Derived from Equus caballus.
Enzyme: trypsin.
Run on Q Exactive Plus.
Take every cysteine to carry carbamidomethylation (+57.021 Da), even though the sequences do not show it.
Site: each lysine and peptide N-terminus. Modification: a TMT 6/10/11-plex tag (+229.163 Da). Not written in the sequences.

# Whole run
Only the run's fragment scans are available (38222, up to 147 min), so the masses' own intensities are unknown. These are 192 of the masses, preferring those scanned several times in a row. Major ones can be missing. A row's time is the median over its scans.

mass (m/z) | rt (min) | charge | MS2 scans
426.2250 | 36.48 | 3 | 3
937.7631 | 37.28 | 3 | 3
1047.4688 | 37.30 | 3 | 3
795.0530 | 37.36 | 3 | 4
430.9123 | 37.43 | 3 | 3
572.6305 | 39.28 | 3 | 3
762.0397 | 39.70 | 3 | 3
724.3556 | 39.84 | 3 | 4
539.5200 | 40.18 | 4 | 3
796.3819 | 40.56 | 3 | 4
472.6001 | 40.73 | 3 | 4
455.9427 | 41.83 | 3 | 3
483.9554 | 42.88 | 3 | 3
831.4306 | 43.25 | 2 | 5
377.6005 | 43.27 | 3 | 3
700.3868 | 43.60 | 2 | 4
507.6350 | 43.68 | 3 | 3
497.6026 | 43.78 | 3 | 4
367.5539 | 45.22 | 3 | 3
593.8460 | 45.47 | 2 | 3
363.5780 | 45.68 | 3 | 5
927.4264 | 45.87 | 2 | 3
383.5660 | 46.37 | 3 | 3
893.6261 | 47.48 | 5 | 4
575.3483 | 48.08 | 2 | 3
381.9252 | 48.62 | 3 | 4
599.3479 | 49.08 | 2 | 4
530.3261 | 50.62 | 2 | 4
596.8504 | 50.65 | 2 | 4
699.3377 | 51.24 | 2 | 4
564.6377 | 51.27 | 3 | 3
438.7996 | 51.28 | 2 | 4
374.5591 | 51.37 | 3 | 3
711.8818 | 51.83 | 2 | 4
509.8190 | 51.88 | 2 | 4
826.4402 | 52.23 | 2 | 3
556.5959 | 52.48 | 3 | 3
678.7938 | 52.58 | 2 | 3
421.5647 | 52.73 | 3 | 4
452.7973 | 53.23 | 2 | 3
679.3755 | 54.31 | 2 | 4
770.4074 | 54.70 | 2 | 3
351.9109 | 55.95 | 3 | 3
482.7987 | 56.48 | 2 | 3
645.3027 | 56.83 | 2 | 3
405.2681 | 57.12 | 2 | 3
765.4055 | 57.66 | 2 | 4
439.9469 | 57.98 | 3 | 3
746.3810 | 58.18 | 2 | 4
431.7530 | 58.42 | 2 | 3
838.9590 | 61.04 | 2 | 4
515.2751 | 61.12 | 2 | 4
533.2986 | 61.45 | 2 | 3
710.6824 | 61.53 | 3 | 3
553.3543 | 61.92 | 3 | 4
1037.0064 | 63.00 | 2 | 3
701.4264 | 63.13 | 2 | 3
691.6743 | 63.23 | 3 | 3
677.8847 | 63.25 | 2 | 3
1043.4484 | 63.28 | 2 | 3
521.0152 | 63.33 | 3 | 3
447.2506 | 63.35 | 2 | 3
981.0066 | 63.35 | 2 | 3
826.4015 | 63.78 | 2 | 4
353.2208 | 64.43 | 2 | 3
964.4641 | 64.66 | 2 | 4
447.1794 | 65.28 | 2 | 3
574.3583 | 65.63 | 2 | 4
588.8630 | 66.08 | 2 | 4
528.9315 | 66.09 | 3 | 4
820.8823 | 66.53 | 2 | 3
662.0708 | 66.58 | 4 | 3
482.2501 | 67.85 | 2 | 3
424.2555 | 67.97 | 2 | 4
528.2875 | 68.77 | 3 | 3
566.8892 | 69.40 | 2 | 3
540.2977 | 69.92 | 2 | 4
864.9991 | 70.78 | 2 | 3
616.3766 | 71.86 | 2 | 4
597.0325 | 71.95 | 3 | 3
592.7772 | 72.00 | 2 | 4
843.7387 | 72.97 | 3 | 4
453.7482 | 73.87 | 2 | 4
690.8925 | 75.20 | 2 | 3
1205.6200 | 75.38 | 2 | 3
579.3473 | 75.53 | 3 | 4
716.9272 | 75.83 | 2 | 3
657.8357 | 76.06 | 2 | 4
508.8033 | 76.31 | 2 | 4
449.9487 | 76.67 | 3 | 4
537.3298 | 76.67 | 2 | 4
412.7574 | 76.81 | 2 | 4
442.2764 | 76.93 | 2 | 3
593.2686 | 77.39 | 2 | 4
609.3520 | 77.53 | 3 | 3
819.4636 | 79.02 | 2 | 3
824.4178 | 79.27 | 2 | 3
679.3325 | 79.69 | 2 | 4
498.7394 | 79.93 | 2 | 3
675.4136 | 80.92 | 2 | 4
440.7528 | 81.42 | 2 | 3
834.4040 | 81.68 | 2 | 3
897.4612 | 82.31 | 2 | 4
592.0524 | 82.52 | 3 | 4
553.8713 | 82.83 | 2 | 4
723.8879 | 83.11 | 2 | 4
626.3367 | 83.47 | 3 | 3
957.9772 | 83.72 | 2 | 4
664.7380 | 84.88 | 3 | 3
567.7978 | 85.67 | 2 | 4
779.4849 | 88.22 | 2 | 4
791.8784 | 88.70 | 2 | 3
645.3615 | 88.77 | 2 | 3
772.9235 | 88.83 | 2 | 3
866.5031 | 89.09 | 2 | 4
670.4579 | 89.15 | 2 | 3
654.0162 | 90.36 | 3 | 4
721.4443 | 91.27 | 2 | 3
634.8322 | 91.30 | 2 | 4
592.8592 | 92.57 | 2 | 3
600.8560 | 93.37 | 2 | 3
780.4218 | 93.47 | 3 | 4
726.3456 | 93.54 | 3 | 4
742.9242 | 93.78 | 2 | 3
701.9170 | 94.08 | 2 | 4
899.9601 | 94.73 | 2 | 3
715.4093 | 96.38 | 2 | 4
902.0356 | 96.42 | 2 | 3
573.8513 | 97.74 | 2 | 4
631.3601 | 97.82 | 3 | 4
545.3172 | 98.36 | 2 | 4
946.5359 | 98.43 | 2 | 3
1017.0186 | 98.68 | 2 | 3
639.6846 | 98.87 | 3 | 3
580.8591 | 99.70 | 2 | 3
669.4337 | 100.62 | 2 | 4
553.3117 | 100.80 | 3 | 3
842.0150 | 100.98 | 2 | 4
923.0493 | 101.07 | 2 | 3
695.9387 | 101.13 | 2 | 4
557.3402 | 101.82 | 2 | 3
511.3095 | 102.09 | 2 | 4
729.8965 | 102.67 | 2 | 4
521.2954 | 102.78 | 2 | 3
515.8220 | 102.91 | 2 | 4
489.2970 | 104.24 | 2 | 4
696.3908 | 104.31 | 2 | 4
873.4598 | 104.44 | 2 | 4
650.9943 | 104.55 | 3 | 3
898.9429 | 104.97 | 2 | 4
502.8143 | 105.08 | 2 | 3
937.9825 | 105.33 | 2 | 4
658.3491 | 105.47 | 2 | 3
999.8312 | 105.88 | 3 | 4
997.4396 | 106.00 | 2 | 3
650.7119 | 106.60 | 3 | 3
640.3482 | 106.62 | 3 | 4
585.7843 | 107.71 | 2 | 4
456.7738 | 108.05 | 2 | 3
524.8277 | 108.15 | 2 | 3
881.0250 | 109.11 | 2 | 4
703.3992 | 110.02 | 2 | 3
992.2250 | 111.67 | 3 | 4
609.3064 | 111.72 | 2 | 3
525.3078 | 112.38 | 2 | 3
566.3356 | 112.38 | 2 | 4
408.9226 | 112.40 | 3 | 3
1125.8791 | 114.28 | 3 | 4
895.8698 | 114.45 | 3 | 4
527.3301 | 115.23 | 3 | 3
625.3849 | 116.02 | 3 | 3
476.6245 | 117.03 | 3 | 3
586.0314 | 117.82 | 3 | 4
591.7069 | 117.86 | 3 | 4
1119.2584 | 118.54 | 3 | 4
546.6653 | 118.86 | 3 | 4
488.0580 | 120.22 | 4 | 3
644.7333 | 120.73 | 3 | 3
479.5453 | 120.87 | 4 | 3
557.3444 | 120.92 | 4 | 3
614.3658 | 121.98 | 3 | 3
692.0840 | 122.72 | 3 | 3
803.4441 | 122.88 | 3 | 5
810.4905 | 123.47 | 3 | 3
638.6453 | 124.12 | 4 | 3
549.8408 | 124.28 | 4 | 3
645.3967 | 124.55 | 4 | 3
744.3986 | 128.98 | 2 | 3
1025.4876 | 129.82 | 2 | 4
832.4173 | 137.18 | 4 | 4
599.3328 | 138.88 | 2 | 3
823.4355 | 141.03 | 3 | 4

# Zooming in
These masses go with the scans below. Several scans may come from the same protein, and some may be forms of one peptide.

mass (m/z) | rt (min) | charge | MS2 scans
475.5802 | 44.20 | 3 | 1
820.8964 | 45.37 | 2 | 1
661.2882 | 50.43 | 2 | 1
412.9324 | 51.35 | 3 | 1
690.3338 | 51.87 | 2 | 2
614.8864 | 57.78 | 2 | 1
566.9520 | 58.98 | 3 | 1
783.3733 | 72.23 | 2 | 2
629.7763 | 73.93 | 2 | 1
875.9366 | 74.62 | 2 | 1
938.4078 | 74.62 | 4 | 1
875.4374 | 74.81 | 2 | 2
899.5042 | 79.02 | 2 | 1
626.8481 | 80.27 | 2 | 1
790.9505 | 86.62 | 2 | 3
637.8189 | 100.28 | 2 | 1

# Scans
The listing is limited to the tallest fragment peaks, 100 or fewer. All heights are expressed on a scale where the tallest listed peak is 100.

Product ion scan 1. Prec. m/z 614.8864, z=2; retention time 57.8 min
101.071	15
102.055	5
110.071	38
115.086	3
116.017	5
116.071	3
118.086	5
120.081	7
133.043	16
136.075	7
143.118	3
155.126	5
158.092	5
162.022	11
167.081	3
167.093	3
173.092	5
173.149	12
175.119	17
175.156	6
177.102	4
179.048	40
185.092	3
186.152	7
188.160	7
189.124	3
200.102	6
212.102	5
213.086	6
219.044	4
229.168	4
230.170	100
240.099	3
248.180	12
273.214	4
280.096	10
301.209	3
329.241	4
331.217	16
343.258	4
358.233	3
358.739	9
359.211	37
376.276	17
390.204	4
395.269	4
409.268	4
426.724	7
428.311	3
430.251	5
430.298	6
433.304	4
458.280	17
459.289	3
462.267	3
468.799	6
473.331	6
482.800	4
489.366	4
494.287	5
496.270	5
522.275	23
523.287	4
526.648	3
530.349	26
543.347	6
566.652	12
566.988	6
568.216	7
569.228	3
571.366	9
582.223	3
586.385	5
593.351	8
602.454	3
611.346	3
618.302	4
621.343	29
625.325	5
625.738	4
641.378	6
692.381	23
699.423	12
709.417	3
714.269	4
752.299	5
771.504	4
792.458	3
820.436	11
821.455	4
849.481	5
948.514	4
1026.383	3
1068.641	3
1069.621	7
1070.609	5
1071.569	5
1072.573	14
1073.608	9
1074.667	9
Hits:
1) EVIQPGK, 0.98
From: VWFD domain-containing protein (F6WJD5)
Peak assignments:
imm. Q	101.071
imm. E	102.055
tag ion	230.170
a1+	331.217
b1+	359.211
y1+	376.276
b2+	458.280
y3+	530.349
b3+	571.366
y4-NH3+	641.378
b4+	699.423

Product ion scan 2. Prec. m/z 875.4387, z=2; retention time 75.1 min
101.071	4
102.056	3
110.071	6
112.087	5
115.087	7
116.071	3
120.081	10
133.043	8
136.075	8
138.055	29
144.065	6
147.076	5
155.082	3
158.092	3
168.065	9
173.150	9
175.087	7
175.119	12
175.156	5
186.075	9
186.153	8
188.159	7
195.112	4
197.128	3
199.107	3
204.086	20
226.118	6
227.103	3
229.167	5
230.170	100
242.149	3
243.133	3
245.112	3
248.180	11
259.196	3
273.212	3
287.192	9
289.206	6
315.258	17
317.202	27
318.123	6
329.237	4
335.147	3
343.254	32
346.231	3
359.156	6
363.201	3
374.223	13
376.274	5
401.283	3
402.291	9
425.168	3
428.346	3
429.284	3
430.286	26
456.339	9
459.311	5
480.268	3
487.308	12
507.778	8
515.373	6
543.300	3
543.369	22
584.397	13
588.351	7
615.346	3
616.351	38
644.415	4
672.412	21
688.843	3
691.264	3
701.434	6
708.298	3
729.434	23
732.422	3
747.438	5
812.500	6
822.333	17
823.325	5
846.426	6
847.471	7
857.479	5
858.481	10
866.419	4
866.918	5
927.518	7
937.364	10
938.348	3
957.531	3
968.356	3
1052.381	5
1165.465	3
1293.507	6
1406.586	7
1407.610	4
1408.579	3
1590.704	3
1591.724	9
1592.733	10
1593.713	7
Hits:
1) LIQIDDNNCVCR as its M+1 isotope, 0.99
From: VWFD domain-containing protein (F6WJD5)
Peak assignments:
imm. Q	101.071
imm. R-NH3	112.087
imm. C(cam)	133.043
y1-NH3+	158.092
y1+	175.119
tag ion	230.170
a1+	315.258
y2-NH3+	318.123
y2+	335.147
b1+	343.254
a2+	428.346
b2+	456.339
b3+	584.397
y5-NH3+	691.264
y5+	708.298
b5+	812.500
y6+	822.333
precursor-NH3++	866.419
precursor-NH3++ isotope	866.918
b6+	927.518
y7+	937.364
y8+	1052.381
y9+	1165.465
y10+	1293.507

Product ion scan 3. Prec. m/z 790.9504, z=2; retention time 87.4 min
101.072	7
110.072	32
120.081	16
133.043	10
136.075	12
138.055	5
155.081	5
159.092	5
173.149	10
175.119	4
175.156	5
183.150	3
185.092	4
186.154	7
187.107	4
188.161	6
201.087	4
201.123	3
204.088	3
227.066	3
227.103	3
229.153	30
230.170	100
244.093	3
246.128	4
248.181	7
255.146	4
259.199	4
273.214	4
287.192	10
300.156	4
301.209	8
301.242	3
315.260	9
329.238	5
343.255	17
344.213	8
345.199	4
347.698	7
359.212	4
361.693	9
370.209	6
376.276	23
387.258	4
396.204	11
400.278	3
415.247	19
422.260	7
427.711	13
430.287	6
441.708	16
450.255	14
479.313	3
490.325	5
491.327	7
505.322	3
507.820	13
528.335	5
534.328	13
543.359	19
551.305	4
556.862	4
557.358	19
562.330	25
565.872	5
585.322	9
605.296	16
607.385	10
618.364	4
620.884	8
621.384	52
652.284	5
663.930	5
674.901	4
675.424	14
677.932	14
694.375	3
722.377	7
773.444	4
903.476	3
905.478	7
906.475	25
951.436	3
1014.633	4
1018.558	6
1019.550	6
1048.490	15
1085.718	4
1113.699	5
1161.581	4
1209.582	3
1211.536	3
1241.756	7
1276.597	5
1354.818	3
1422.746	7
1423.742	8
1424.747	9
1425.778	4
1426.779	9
Hits:
1) GYLLDDIGEK, 0.95
From: VWFD domain-containing protein (F6WJD5)
Peak assignments:
imm. Y	136.075
tag ion	230.170
a1+	259.199
b1+	287.192
y1+	376.276
a2+	422.260
b2+	450.255
y2+	505.322
y4+	675.424
b5-H2O+	773.444
y6+	905.478
b6+	906.475
y7+	1018.558

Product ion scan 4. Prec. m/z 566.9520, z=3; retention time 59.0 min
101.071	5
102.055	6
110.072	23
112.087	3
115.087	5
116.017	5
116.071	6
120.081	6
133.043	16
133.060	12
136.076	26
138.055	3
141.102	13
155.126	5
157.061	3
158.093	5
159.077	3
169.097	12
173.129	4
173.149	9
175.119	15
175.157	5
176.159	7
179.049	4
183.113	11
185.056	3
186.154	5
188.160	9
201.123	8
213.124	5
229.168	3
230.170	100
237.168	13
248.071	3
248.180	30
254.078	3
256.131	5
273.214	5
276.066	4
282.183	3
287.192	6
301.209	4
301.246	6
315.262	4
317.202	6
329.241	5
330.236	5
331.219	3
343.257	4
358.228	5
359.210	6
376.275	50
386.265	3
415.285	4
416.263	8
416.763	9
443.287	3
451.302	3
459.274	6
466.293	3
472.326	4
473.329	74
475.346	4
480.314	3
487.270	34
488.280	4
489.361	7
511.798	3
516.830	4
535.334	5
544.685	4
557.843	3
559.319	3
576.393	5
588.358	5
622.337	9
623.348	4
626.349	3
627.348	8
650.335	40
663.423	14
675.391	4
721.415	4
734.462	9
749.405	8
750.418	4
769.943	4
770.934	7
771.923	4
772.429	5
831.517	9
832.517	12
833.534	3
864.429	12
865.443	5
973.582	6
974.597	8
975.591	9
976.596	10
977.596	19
Hits:
1) GAEYVDCSDPK, 0.99
From: VWFD domain-containing protein (F6WJD5)
Peak assignments:
imm. E	102.055
imm. C(cam)	133.043
imm. Y	136.076
tag ion	230.170
y2++	237.168
b1+	287.192
a2+	330.236
b2+	358.228
y1+	376.275
a3+	459.274
y2+	473.329
b3+	487.270
y3+	588.358
a4+	622.337
b4+	650.335
y4+	675.391
b5+	749.405
b6+	864.429

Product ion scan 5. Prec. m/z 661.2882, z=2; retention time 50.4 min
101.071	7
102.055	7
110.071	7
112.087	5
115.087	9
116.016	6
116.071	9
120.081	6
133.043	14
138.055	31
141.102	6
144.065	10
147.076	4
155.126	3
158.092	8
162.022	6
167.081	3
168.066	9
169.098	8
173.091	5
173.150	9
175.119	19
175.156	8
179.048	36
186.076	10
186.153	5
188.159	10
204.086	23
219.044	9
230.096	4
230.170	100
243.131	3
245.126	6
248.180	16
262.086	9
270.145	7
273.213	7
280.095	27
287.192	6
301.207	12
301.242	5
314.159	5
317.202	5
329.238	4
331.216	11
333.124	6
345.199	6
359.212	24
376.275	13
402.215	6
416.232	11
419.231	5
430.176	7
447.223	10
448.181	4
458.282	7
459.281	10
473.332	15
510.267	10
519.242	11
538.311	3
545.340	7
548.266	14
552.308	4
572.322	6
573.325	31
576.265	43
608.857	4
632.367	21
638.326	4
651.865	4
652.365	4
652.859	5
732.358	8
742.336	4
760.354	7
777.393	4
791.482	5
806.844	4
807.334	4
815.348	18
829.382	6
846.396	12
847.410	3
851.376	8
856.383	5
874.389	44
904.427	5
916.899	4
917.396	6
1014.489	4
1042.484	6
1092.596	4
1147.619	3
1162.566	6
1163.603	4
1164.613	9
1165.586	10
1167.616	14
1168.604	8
Hits:
1) ECGPSNPATC, 0.99
From: VWFD domain-containing protein (F6WJD5)
Peak assignments:
imm. E	102.055
imm. C(cam)	133.043
y1+	179.048
tag ion	230.170
y2-H2O+	262.086
int(PAT)	270.145
y2+	280.095
a1+	331.216
y3-H2O+	333.124
b1+	359.212
y4-H2O+	430.176
y4+	448.181
b2+	519.242
a3+	548.266
b3+	576.265
a5+	732.358
b5-H2O+	742.336
b5+	760.354
a6+	846.396
b6-H2O+	856.383
b6+	874.389
a8+	1014.489
b8+	1042.484

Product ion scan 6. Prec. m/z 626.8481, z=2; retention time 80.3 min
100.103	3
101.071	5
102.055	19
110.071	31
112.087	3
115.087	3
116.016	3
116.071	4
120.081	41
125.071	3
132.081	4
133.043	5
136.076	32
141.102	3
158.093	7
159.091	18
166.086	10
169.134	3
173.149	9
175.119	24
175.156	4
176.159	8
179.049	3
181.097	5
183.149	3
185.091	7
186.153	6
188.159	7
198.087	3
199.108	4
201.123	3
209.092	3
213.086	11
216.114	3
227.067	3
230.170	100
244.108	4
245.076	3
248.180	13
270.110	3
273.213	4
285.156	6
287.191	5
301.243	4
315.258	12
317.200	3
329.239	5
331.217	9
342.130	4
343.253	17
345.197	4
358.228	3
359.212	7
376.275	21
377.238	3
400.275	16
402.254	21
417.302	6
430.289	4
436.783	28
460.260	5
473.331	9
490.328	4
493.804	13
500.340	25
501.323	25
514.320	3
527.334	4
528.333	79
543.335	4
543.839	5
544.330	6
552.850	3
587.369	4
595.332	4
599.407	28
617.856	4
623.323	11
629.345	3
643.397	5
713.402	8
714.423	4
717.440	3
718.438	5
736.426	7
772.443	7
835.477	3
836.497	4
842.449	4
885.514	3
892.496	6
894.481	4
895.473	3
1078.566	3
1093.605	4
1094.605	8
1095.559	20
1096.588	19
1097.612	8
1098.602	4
Hits:
1) ETYIVGWR, 0.55
2) something else, 0.45
From: VWFD domain-containing protein (F6WJD5), if the peptide is right
Peak assignments:
imm. E	102.055
imm. R-NH3	112.087
imm. Y	136.076
y1-NH3+	158.093
imm. W	159.091
y1+	175.119
tag ion	230.170
a1+	331.217
b1+	359.212
b2+	460.260
a3+	595.332
b3+	623.323
b5+	835.477
b6+	892.496
y7+	894.481
b7+	1078.566

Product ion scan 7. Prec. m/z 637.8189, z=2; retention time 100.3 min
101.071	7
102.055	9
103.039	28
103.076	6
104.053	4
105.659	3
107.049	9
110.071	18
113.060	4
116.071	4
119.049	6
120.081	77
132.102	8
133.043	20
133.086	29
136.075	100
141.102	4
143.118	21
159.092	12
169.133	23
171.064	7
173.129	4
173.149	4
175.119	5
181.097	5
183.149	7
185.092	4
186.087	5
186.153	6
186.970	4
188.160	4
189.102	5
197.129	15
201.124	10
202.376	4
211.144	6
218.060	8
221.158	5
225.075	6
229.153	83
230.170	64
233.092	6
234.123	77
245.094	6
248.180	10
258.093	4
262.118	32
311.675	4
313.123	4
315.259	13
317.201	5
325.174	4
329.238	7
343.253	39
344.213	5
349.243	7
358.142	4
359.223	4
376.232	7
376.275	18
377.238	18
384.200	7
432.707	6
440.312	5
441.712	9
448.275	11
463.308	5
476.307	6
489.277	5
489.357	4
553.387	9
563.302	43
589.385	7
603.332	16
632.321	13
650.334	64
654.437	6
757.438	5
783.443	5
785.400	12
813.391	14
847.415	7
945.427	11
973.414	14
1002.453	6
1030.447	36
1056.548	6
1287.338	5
Hits:
1) FADSYCGIL, 0.99
From: VWFD domain-containing protein (F6WJD5)
Peak assignments:
imm. F	120.081
y1+	132.102
imm. C(cam)	133.043
imm. Y	136.075
tag ion	230.170
a1+	349.243
b1+	377.238
b2+	448.275
b3+	563.302
b4-H2O+	632.321
b4+	650.334
a5+	785.400
b5+	813.391
a7+	1002.453
b7+	1030.447

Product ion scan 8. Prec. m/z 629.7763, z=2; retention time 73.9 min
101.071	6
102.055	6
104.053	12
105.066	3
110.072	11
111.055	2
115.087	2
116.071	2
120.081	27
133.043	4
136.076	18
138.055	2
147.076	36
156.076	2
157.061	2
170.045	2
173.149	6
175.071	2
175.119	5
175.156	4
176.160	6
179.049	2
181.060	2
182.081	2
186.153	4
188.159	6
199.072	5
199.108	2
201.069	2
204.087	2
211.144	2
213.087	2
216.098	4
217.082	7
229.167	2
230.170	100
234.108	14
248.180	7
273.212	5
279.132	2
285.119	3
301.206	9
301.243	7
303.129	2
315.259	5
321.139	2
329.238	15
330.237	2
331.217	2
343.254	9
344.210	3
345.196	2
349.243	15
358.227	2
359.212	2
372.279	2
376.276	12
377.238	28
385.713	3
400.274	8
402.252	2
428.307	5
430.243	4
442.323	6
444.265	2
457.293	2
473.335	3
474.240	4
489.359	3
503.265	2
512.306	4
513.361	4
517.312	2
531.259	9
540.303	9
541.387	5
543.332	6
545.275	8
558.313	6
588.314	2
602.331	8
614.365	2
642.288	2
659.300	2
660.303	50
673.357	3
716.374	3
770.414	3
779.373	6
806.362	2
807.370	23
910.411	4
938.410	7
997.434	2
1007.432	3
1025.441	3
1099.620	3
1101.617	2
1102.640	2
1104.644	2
Hits:
1) AEDDFMSSQ, 0.99
From: VWFD domain-containing protein (F6WJD5)
Peak assignments:
imm. Q	101.071
imm. E	102.055
imm. M	104.053
imm. F	120.081
y1+	147.076
y2-H2O+	216.098
y2-NH3+	217.082
tag ion	230.170
y2+	234.108
a1+	273.212
b1+	301.206
y3-H2O+	303.129
y3+	321.139
a2+	402.252
b3+	545.275
b4-H2O+	642.288
b4+	660.303
a5+	779.373
b5+	807.370
a6+	910.411
b6+	938.410
b7-H2O+	1007.432
b7+	1025.441

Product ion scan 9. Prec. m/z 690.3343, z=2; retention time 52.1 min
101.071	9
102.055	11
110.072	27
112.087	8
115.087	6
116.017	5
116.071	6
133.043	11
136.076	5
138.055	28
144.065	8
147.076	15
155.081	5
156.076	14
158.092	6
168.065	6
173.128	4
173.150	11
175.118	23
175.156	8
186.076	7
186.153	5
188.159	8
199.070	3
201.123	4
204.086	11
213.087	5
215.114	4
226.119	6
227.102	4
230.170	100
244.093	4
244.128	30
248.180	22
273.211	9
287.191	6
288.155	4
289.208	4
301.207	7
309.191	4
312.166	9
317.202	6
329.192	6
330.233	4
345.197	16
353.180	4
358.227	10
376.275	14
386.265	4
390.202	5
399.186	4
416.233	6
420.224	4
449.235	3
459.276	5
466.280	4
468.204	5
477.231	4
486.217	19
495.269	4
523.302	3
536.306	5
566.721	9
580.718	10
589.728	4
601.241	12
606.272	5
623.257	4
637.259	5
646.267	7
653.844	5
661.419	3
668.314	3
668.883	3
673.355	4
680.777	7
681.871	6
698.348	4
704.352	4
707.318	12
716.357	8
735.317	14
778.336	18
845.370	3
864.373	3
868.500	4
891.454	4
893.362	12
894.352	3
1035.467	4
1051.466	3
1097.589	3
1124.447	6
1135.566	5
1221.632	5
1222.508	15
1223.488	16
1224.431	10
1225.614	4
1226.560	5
Hits:
1) SCTEALCPGR, 0.65
2) something else, 0.35
From: VWFD domain-containing protein (F6WJD5), if the peptide is right
Peak assignments:
imm. E	102.055
imm. R-NH3	112.087
imm. C(cam)	133.043
y1-NH3+	158.092
y1+	175.118
y2-NH3+	215.114
tag ion	230.170
a1+	289.208
y3-NH3+	312.166
b1+	317.202
y3+	329.192
a2+	449.235
b2+	477.231
y6+	673.355
b4+	707.318
b6+	891.454
b7+	1051.466

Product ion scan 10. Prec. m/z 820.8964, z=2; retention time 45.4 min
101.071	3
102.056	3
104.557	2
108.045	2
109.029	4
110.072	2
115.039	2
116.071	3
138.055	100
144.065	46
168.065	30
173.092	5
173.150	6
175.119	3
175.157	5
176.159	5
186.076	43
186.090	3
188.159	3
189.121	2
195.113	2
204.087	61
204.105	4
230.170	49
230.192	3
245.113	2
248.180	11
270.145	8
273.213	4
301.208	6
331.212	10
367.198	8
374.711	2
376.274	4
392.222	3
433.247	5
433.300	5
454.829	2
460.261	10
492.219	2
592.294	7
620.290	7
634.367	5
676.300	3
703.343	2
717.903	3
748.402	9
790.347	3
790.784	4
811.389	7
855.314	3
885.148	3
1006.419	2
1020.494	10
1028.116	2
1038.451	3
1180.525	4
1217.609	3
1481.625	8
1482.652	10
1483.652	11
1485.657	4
Hits:
1) TECPCESNGK as its M+1 isotope, 0.70
2) something else, 0.30
From: VWFD domain-containing protein (F6WJD5), if the peptide is right
Peak assignments:
imm. E	102.056
tag ion	230.170
b1+	331.212
y1+	376.274
y2+	433.300
b2+	460.261
a3+	592.294
b3+	620.290
y4+	634.367
precursor-H2O++	811.389
b6+	1006.419
y7+	1020.494
y8+	1180.525

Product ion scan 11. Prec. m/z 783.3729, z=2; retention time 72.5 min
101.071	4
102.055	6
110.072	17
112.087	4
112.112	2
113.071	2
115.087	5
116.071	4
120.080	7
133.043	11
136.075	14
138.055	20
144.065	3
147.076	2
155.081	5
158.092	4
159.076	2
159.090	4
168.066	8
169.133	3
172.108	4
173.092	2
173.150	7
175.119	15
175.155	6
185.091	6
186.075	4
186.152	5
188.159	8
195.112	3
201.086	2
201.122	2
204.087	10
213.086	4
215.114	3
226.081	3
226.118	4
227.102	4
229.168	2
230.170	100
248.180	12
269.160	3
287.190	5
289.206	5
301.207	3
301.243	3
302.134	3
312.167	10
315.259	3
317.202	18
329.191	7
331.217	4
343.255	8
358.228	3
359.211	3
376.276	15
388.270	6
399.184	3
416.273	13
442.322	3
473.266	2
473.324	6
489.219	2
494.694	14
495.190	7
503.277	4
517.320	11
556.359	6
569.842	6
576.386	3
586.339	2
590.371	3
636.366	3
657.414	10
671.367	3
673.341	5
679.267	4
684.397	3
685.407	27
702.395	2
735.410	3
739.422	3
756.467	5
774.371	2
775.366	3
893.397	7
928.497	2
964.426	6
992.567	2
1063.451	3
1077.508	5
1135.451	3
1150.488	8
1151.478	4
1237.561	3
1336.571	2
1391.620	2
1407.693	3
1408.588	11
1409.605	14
Hits:
1) WSCTEALCPGR, 0.90
From: VWFD domain-containing protein (F6WJD5)
Peak assignments:
imm. E	102.055
imm. R-NH3	112.087
imm. C(cam)	133.043
y1-NH3+	158.092
imm. W	159.090
y1+	175.119
y2-NH3+	215.114
tag ion	230.170
y3-NH3+	312.167
y3+	329.191
y4+	489.219
b2+	503.277
y6+	673.341
precursor-H2O++	774.371
b5+	893.397
b6+	964.426
y9+	1063.451
b7+	1077.508
y10+	1150.488
b10+	1391.620

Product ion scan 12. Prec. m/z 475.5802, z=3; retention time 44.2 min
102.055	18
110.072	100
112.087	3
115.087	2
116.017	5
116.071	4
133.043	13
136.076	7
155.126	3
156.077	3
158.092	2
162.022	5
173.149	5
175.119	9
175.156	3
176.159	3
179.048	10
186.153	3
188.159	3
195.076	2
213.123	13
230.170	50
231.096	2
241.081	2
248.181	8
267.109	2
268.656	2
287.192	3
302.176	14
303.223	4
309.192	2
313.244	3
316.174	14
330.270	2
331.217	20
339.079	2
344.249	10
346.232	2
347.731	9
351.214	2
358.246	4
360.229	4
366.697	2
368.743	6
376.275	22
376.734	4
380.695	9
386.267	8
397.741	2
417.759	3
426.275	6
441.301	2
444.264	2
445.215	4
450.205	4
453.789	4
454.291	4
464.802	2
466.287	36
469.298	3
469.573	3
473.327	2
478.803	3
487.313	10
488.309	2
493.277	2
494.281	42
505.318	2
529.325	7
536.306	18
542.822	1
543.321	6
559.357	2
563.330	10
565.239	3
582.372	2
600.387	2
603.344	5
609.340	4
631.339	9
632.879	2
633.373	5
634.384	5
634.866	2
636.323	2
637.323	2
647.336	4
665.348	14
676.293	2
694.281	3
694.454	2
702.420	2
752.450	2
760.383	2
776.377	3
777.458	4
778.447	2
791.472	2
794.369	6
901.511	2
Hits:
1) TYHEECK, 0.95
From: VWFD domain-containing protein (F6WJD5)
Peak assignments:
imm. E	102.055
imm. H	110.072
imm. C(cam)	133.043
imm. Y	136.076
tag ion	230.170
int(HE)	267.109
y2++	268.656
a1+	303.223
b3++	316.174
b1+	331.217
y1+	376.275
b4++	380.695
b5++	445.215
a2+	466.287
precursor-H2O+++	469.573
b2+	494.281
y2+	536.306
a3+	603.344
b3+	631.339
y3-H2O+	647.336
y3+	665.348
b4+	760.383
y4-H2O+	776.377

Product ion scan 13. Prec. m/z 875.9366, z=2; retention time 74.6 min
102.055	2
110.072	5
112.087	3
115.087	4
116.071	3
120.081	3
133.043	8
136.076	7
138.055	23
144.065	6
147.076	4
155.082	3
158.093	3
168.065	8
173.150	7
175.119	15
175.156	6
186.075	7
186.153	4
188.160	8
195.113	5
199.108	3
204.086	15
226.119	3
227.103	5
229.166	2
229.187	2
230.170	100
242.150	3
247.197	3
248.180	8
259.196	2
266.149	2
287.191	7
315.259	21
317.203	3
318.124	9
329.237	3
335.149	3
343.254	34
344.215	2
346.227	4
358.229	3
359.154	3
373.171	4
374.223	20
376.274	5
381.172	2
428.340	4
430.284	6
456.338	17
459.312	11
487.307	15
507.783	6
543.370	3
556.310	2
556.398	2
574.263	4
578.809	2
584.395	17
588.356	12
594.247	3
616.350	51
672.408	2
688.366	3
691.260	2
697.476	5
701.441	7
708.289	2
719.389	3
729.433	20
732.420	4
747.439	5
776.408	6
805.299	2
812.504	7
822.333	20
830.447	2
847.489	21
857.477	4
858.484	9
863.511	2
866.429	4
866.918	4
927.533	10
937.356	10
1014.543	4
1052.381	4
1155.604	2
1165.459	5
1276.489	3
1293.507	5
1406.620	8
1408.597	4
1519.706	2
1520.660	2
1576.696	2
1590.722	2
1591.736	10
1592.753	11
Hits:
1) LIQIDDNNCVCR as its M+2 isotope, 0.99
From: VWFD domain-containing protein (F6WJD5)
Peak assignments:
imm. R-NH3	112.087
imm. C(cam)	133.043
y1-NH3+	158.093
y1+	175.119
tag ion	230.170
a1+	315.259
y2-NH3+	318.124
y2+	335.149
b1+	343.254
a2+	428.340
b2+	456.338
a3+	556.398
b3+	584.395
y4+	594.247
y5-NH3+	691.260
b4+	697.476
y5+	708.289
y6-NH3+	805.299
b5+	812.504
y6+	822.333
precursor-NH3++	866.429
b6+	927.533
y7+	937.356
y8+	1052.381
b8+	1155.604
y9+	1165.459
y10-NH3+	1276.489
y10+	1293.507
y11+	1406.620

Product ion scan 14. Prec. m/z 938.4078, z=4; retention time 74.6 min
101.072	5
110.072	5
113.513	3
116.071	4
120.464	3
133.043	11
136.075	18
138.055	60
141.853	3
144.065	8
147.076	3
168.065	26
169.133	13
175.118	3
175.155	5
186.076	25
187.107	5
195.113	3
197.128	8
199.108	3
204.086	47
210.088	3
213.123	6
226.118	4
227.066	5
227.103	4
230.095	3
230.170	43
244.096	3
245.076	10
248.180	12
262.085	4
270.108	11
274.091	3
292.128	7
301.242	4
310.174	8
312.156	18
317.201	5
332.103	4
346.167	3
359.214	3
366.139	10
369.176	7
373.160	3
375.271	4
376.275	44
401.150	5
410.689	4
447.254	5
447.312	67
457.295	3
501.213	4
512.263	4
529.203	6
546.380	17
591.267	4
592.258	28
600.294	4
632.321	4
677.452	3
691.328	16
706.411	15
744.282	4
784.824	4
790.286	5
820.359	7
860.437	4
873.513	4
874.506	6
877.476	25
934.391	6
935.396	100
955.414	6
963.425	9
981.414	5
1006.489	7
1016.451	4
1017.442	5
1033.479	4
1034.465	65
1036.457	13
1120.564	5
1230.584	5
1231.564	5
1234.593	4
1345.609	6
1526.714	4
Hits:
1) SCDVEDVPVDGCTCPDGMYQNNEGNCVAK as its M+2 isotope, 0.95
From: VWFD domain-containing protein (F6WJD5)
Peak assignments:
imm. Q	101.072
imm. C(cam)	133.043
imm. Y	136.075
int(VP-CO)	169.133
int(VP)	197.128
int(ED-H2O)	227.066
tag ion	230.170
int(ED)	245.076
int(CT)	262.085
int(PDG)	270.108
int(YQ)	292.128
int(DVP)	312.156
b1+	317.201
int(GNC)	332.103
int(PVDG)	369.176
y1+	376.275
int(PDGM)	401.150
y2+	447.312
int(PVDGC)	529.203
y3+	546.380
b3+	592.258
b4+	691.328
y4+	706.411
y6+	877.476
b6+	935.396
b7-H2O+	1016.451
b7+	1034.465
y8+	1120.564
b9+	1230.584
y9+	1234.593
b10+	1345.609

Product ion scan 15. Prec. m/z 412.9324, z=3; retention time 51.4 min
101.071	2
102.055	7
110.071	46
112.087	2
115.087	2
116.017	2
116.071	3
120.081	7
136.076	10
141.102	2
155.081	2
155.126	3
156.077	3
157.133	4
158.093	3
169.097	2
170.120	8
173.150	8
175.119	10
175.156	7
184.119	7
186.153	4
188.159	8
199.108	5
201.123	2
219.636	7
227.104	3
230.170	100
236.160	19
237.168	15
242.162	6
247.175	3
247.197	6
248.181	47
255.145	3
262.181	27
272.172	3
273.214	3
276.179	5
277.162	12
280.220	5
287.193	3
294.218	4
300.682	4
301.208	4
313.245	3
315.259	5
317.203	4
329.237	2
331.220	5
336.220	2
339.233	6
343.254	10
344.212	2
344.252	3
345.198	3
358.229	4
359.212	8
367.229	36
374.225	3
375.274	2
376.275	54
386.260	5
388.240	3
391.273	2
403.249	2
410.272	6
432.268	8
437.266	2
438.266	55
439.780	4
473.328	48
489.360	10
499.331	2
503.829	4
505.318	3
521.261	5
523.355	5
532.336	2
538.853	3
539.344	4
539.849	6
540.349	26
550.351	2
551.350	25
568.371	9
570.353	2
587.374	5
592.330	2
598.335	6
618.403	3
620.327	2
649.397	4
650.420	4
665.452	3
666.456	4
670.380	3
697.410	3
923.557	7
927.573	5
Hits:
1) HAIVNPK, 0.90
From: VWFD domain-containing protein (F6WJD5)
Peak assignments:
imm. H	110.071
b1++	184.119
b2++	219.636
tag ion	230.170
y2++	237.168
b3++	276.179
a1+	339.233
b1+	367.229
b5-NH3++	374.225
y1+	376.275
a2+	410.272
b2+	438.266
y2+	473.328
a3+	523.355
b3+	551.350
y3+	587.374
b4+	650.420

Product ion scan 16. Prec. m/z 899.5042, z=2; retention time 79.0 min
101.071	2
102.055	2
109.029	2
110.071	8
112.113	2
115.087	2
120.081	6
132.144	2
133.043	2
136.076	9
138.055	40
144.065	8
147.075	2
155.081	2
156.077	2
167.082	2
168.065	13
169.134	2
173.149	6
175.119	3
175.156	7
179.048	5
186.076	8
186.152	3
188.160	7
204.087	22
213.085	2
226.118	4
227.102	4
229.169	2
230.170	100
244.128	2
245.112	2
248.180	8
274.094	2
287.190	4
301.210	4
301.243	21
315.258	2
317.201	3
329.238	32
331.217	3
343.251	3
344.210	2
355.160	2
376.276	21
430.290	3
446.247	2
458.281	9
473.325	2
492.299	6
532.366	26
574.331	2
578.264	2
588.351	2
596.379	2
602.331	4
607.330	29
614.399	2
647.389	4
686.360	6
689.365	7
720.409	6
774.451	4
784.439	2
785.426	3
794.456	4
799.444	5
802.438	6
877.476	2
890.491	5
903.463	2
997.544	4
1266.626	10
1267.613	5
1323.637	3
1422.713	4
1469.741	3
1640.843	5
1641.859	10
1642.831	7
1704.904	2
Hits:
1) VEGSSITTFDGVK, 0.99
From: VWFD domain-containing protein (F6WJD5)
Peak assignments:
imm. E	102.055
imm. F	120.081
tag ion	230.170
a1+	301.243
b1+	329.238
y1+	376.276
a2+	430.290
b2+	458.281
y3+	532.366
b4+	602.331
y4+	647.389
b5+	689.365
a6+	774.451
b6-H2O+	784.439
y5+	794.456
b6+	802.438
y6-H2O+	877.476
precursor-H2O++	890.491
b10+	1266.626
b11+	1323.637
b12+	1422.713
y12+	1469.741

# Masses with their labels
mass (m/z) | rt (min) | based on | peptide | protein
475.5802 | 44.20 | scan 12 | TYHEECK | VWFD domain-containing protein (F6WJD5)
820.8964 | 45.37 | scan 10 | TECPCESNGK as its M+1 isotope (uncertain) | VWFD domain-containing protein (F6WJD5), if the peptide is right
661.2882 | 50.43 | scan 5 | ECGPSNPATC | VWFD domain-containing protein (F6WJD5)
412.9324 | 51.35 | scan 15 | HAIVNPK | VWFD domain-containing protein (F6WJD5)
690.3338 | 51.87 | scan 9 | SCTEALCPGR (uncertain) | VWFD domain-containing protein (F6WJD5), if the peptide is right
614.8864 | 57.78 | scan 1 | EVIQPGK | VWFD domain-containing protein (F6WJD5)
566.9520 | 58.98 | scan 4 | GAEYVDCSDPK | VWFD domain-containing protein (F6WJD5)
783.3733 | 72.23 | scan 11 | WSCTEALCPGR | VWFD domain-containing protein (F6WJD5)
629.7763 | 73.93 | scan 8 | AEDDFMSSQ | VWFD domain-containing protein (F6WJD5)
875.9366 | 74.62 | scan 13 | LIQIDDNNCVCR as its M+2 isotope | VWFD domain-containing protein (F6WJD5)
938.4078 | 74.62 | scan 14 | SCDVEDVPVDGCTCPDGMYQNNEGNCVAK as its M+2 isotope | VWFD domain-containing protein (F6WJD5)
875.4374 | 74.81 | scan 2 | LIQIDDNNCVCR as its M+1 isotope | VWFD domain-containing protein (F6WJD5)
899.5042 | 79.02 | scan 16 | VEGSSITTFDGVK | VWFD domain-containing protein (F6WJD5)
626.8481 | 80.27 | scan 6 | ETYIVGWR (uncertain) | VWFD domain-containing protein (F6WJD5), if the peptide is right
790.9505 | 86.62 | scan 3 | GYLLDDIGEK | VWFD domain-containing protein (F6WJD5)
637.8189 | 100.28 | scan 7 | FADSYCGIL | VWFD domain-containing protein (F6WJD5)

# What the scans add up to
- Scans 1, 2, 3, 4, 5, 7, 8, 11, 12, 13, 14, 15 and 16: 12 peptides of VWFD domain-containing protein (F6WJD5). These scans cover residues 300-309, 329-338, 377-387, 390-402, 520-528, 563-571, 582-595, 664-692, 702-720 and 740-750 of its 1719 residues. Scans 6, 9 and 10 may belong here too.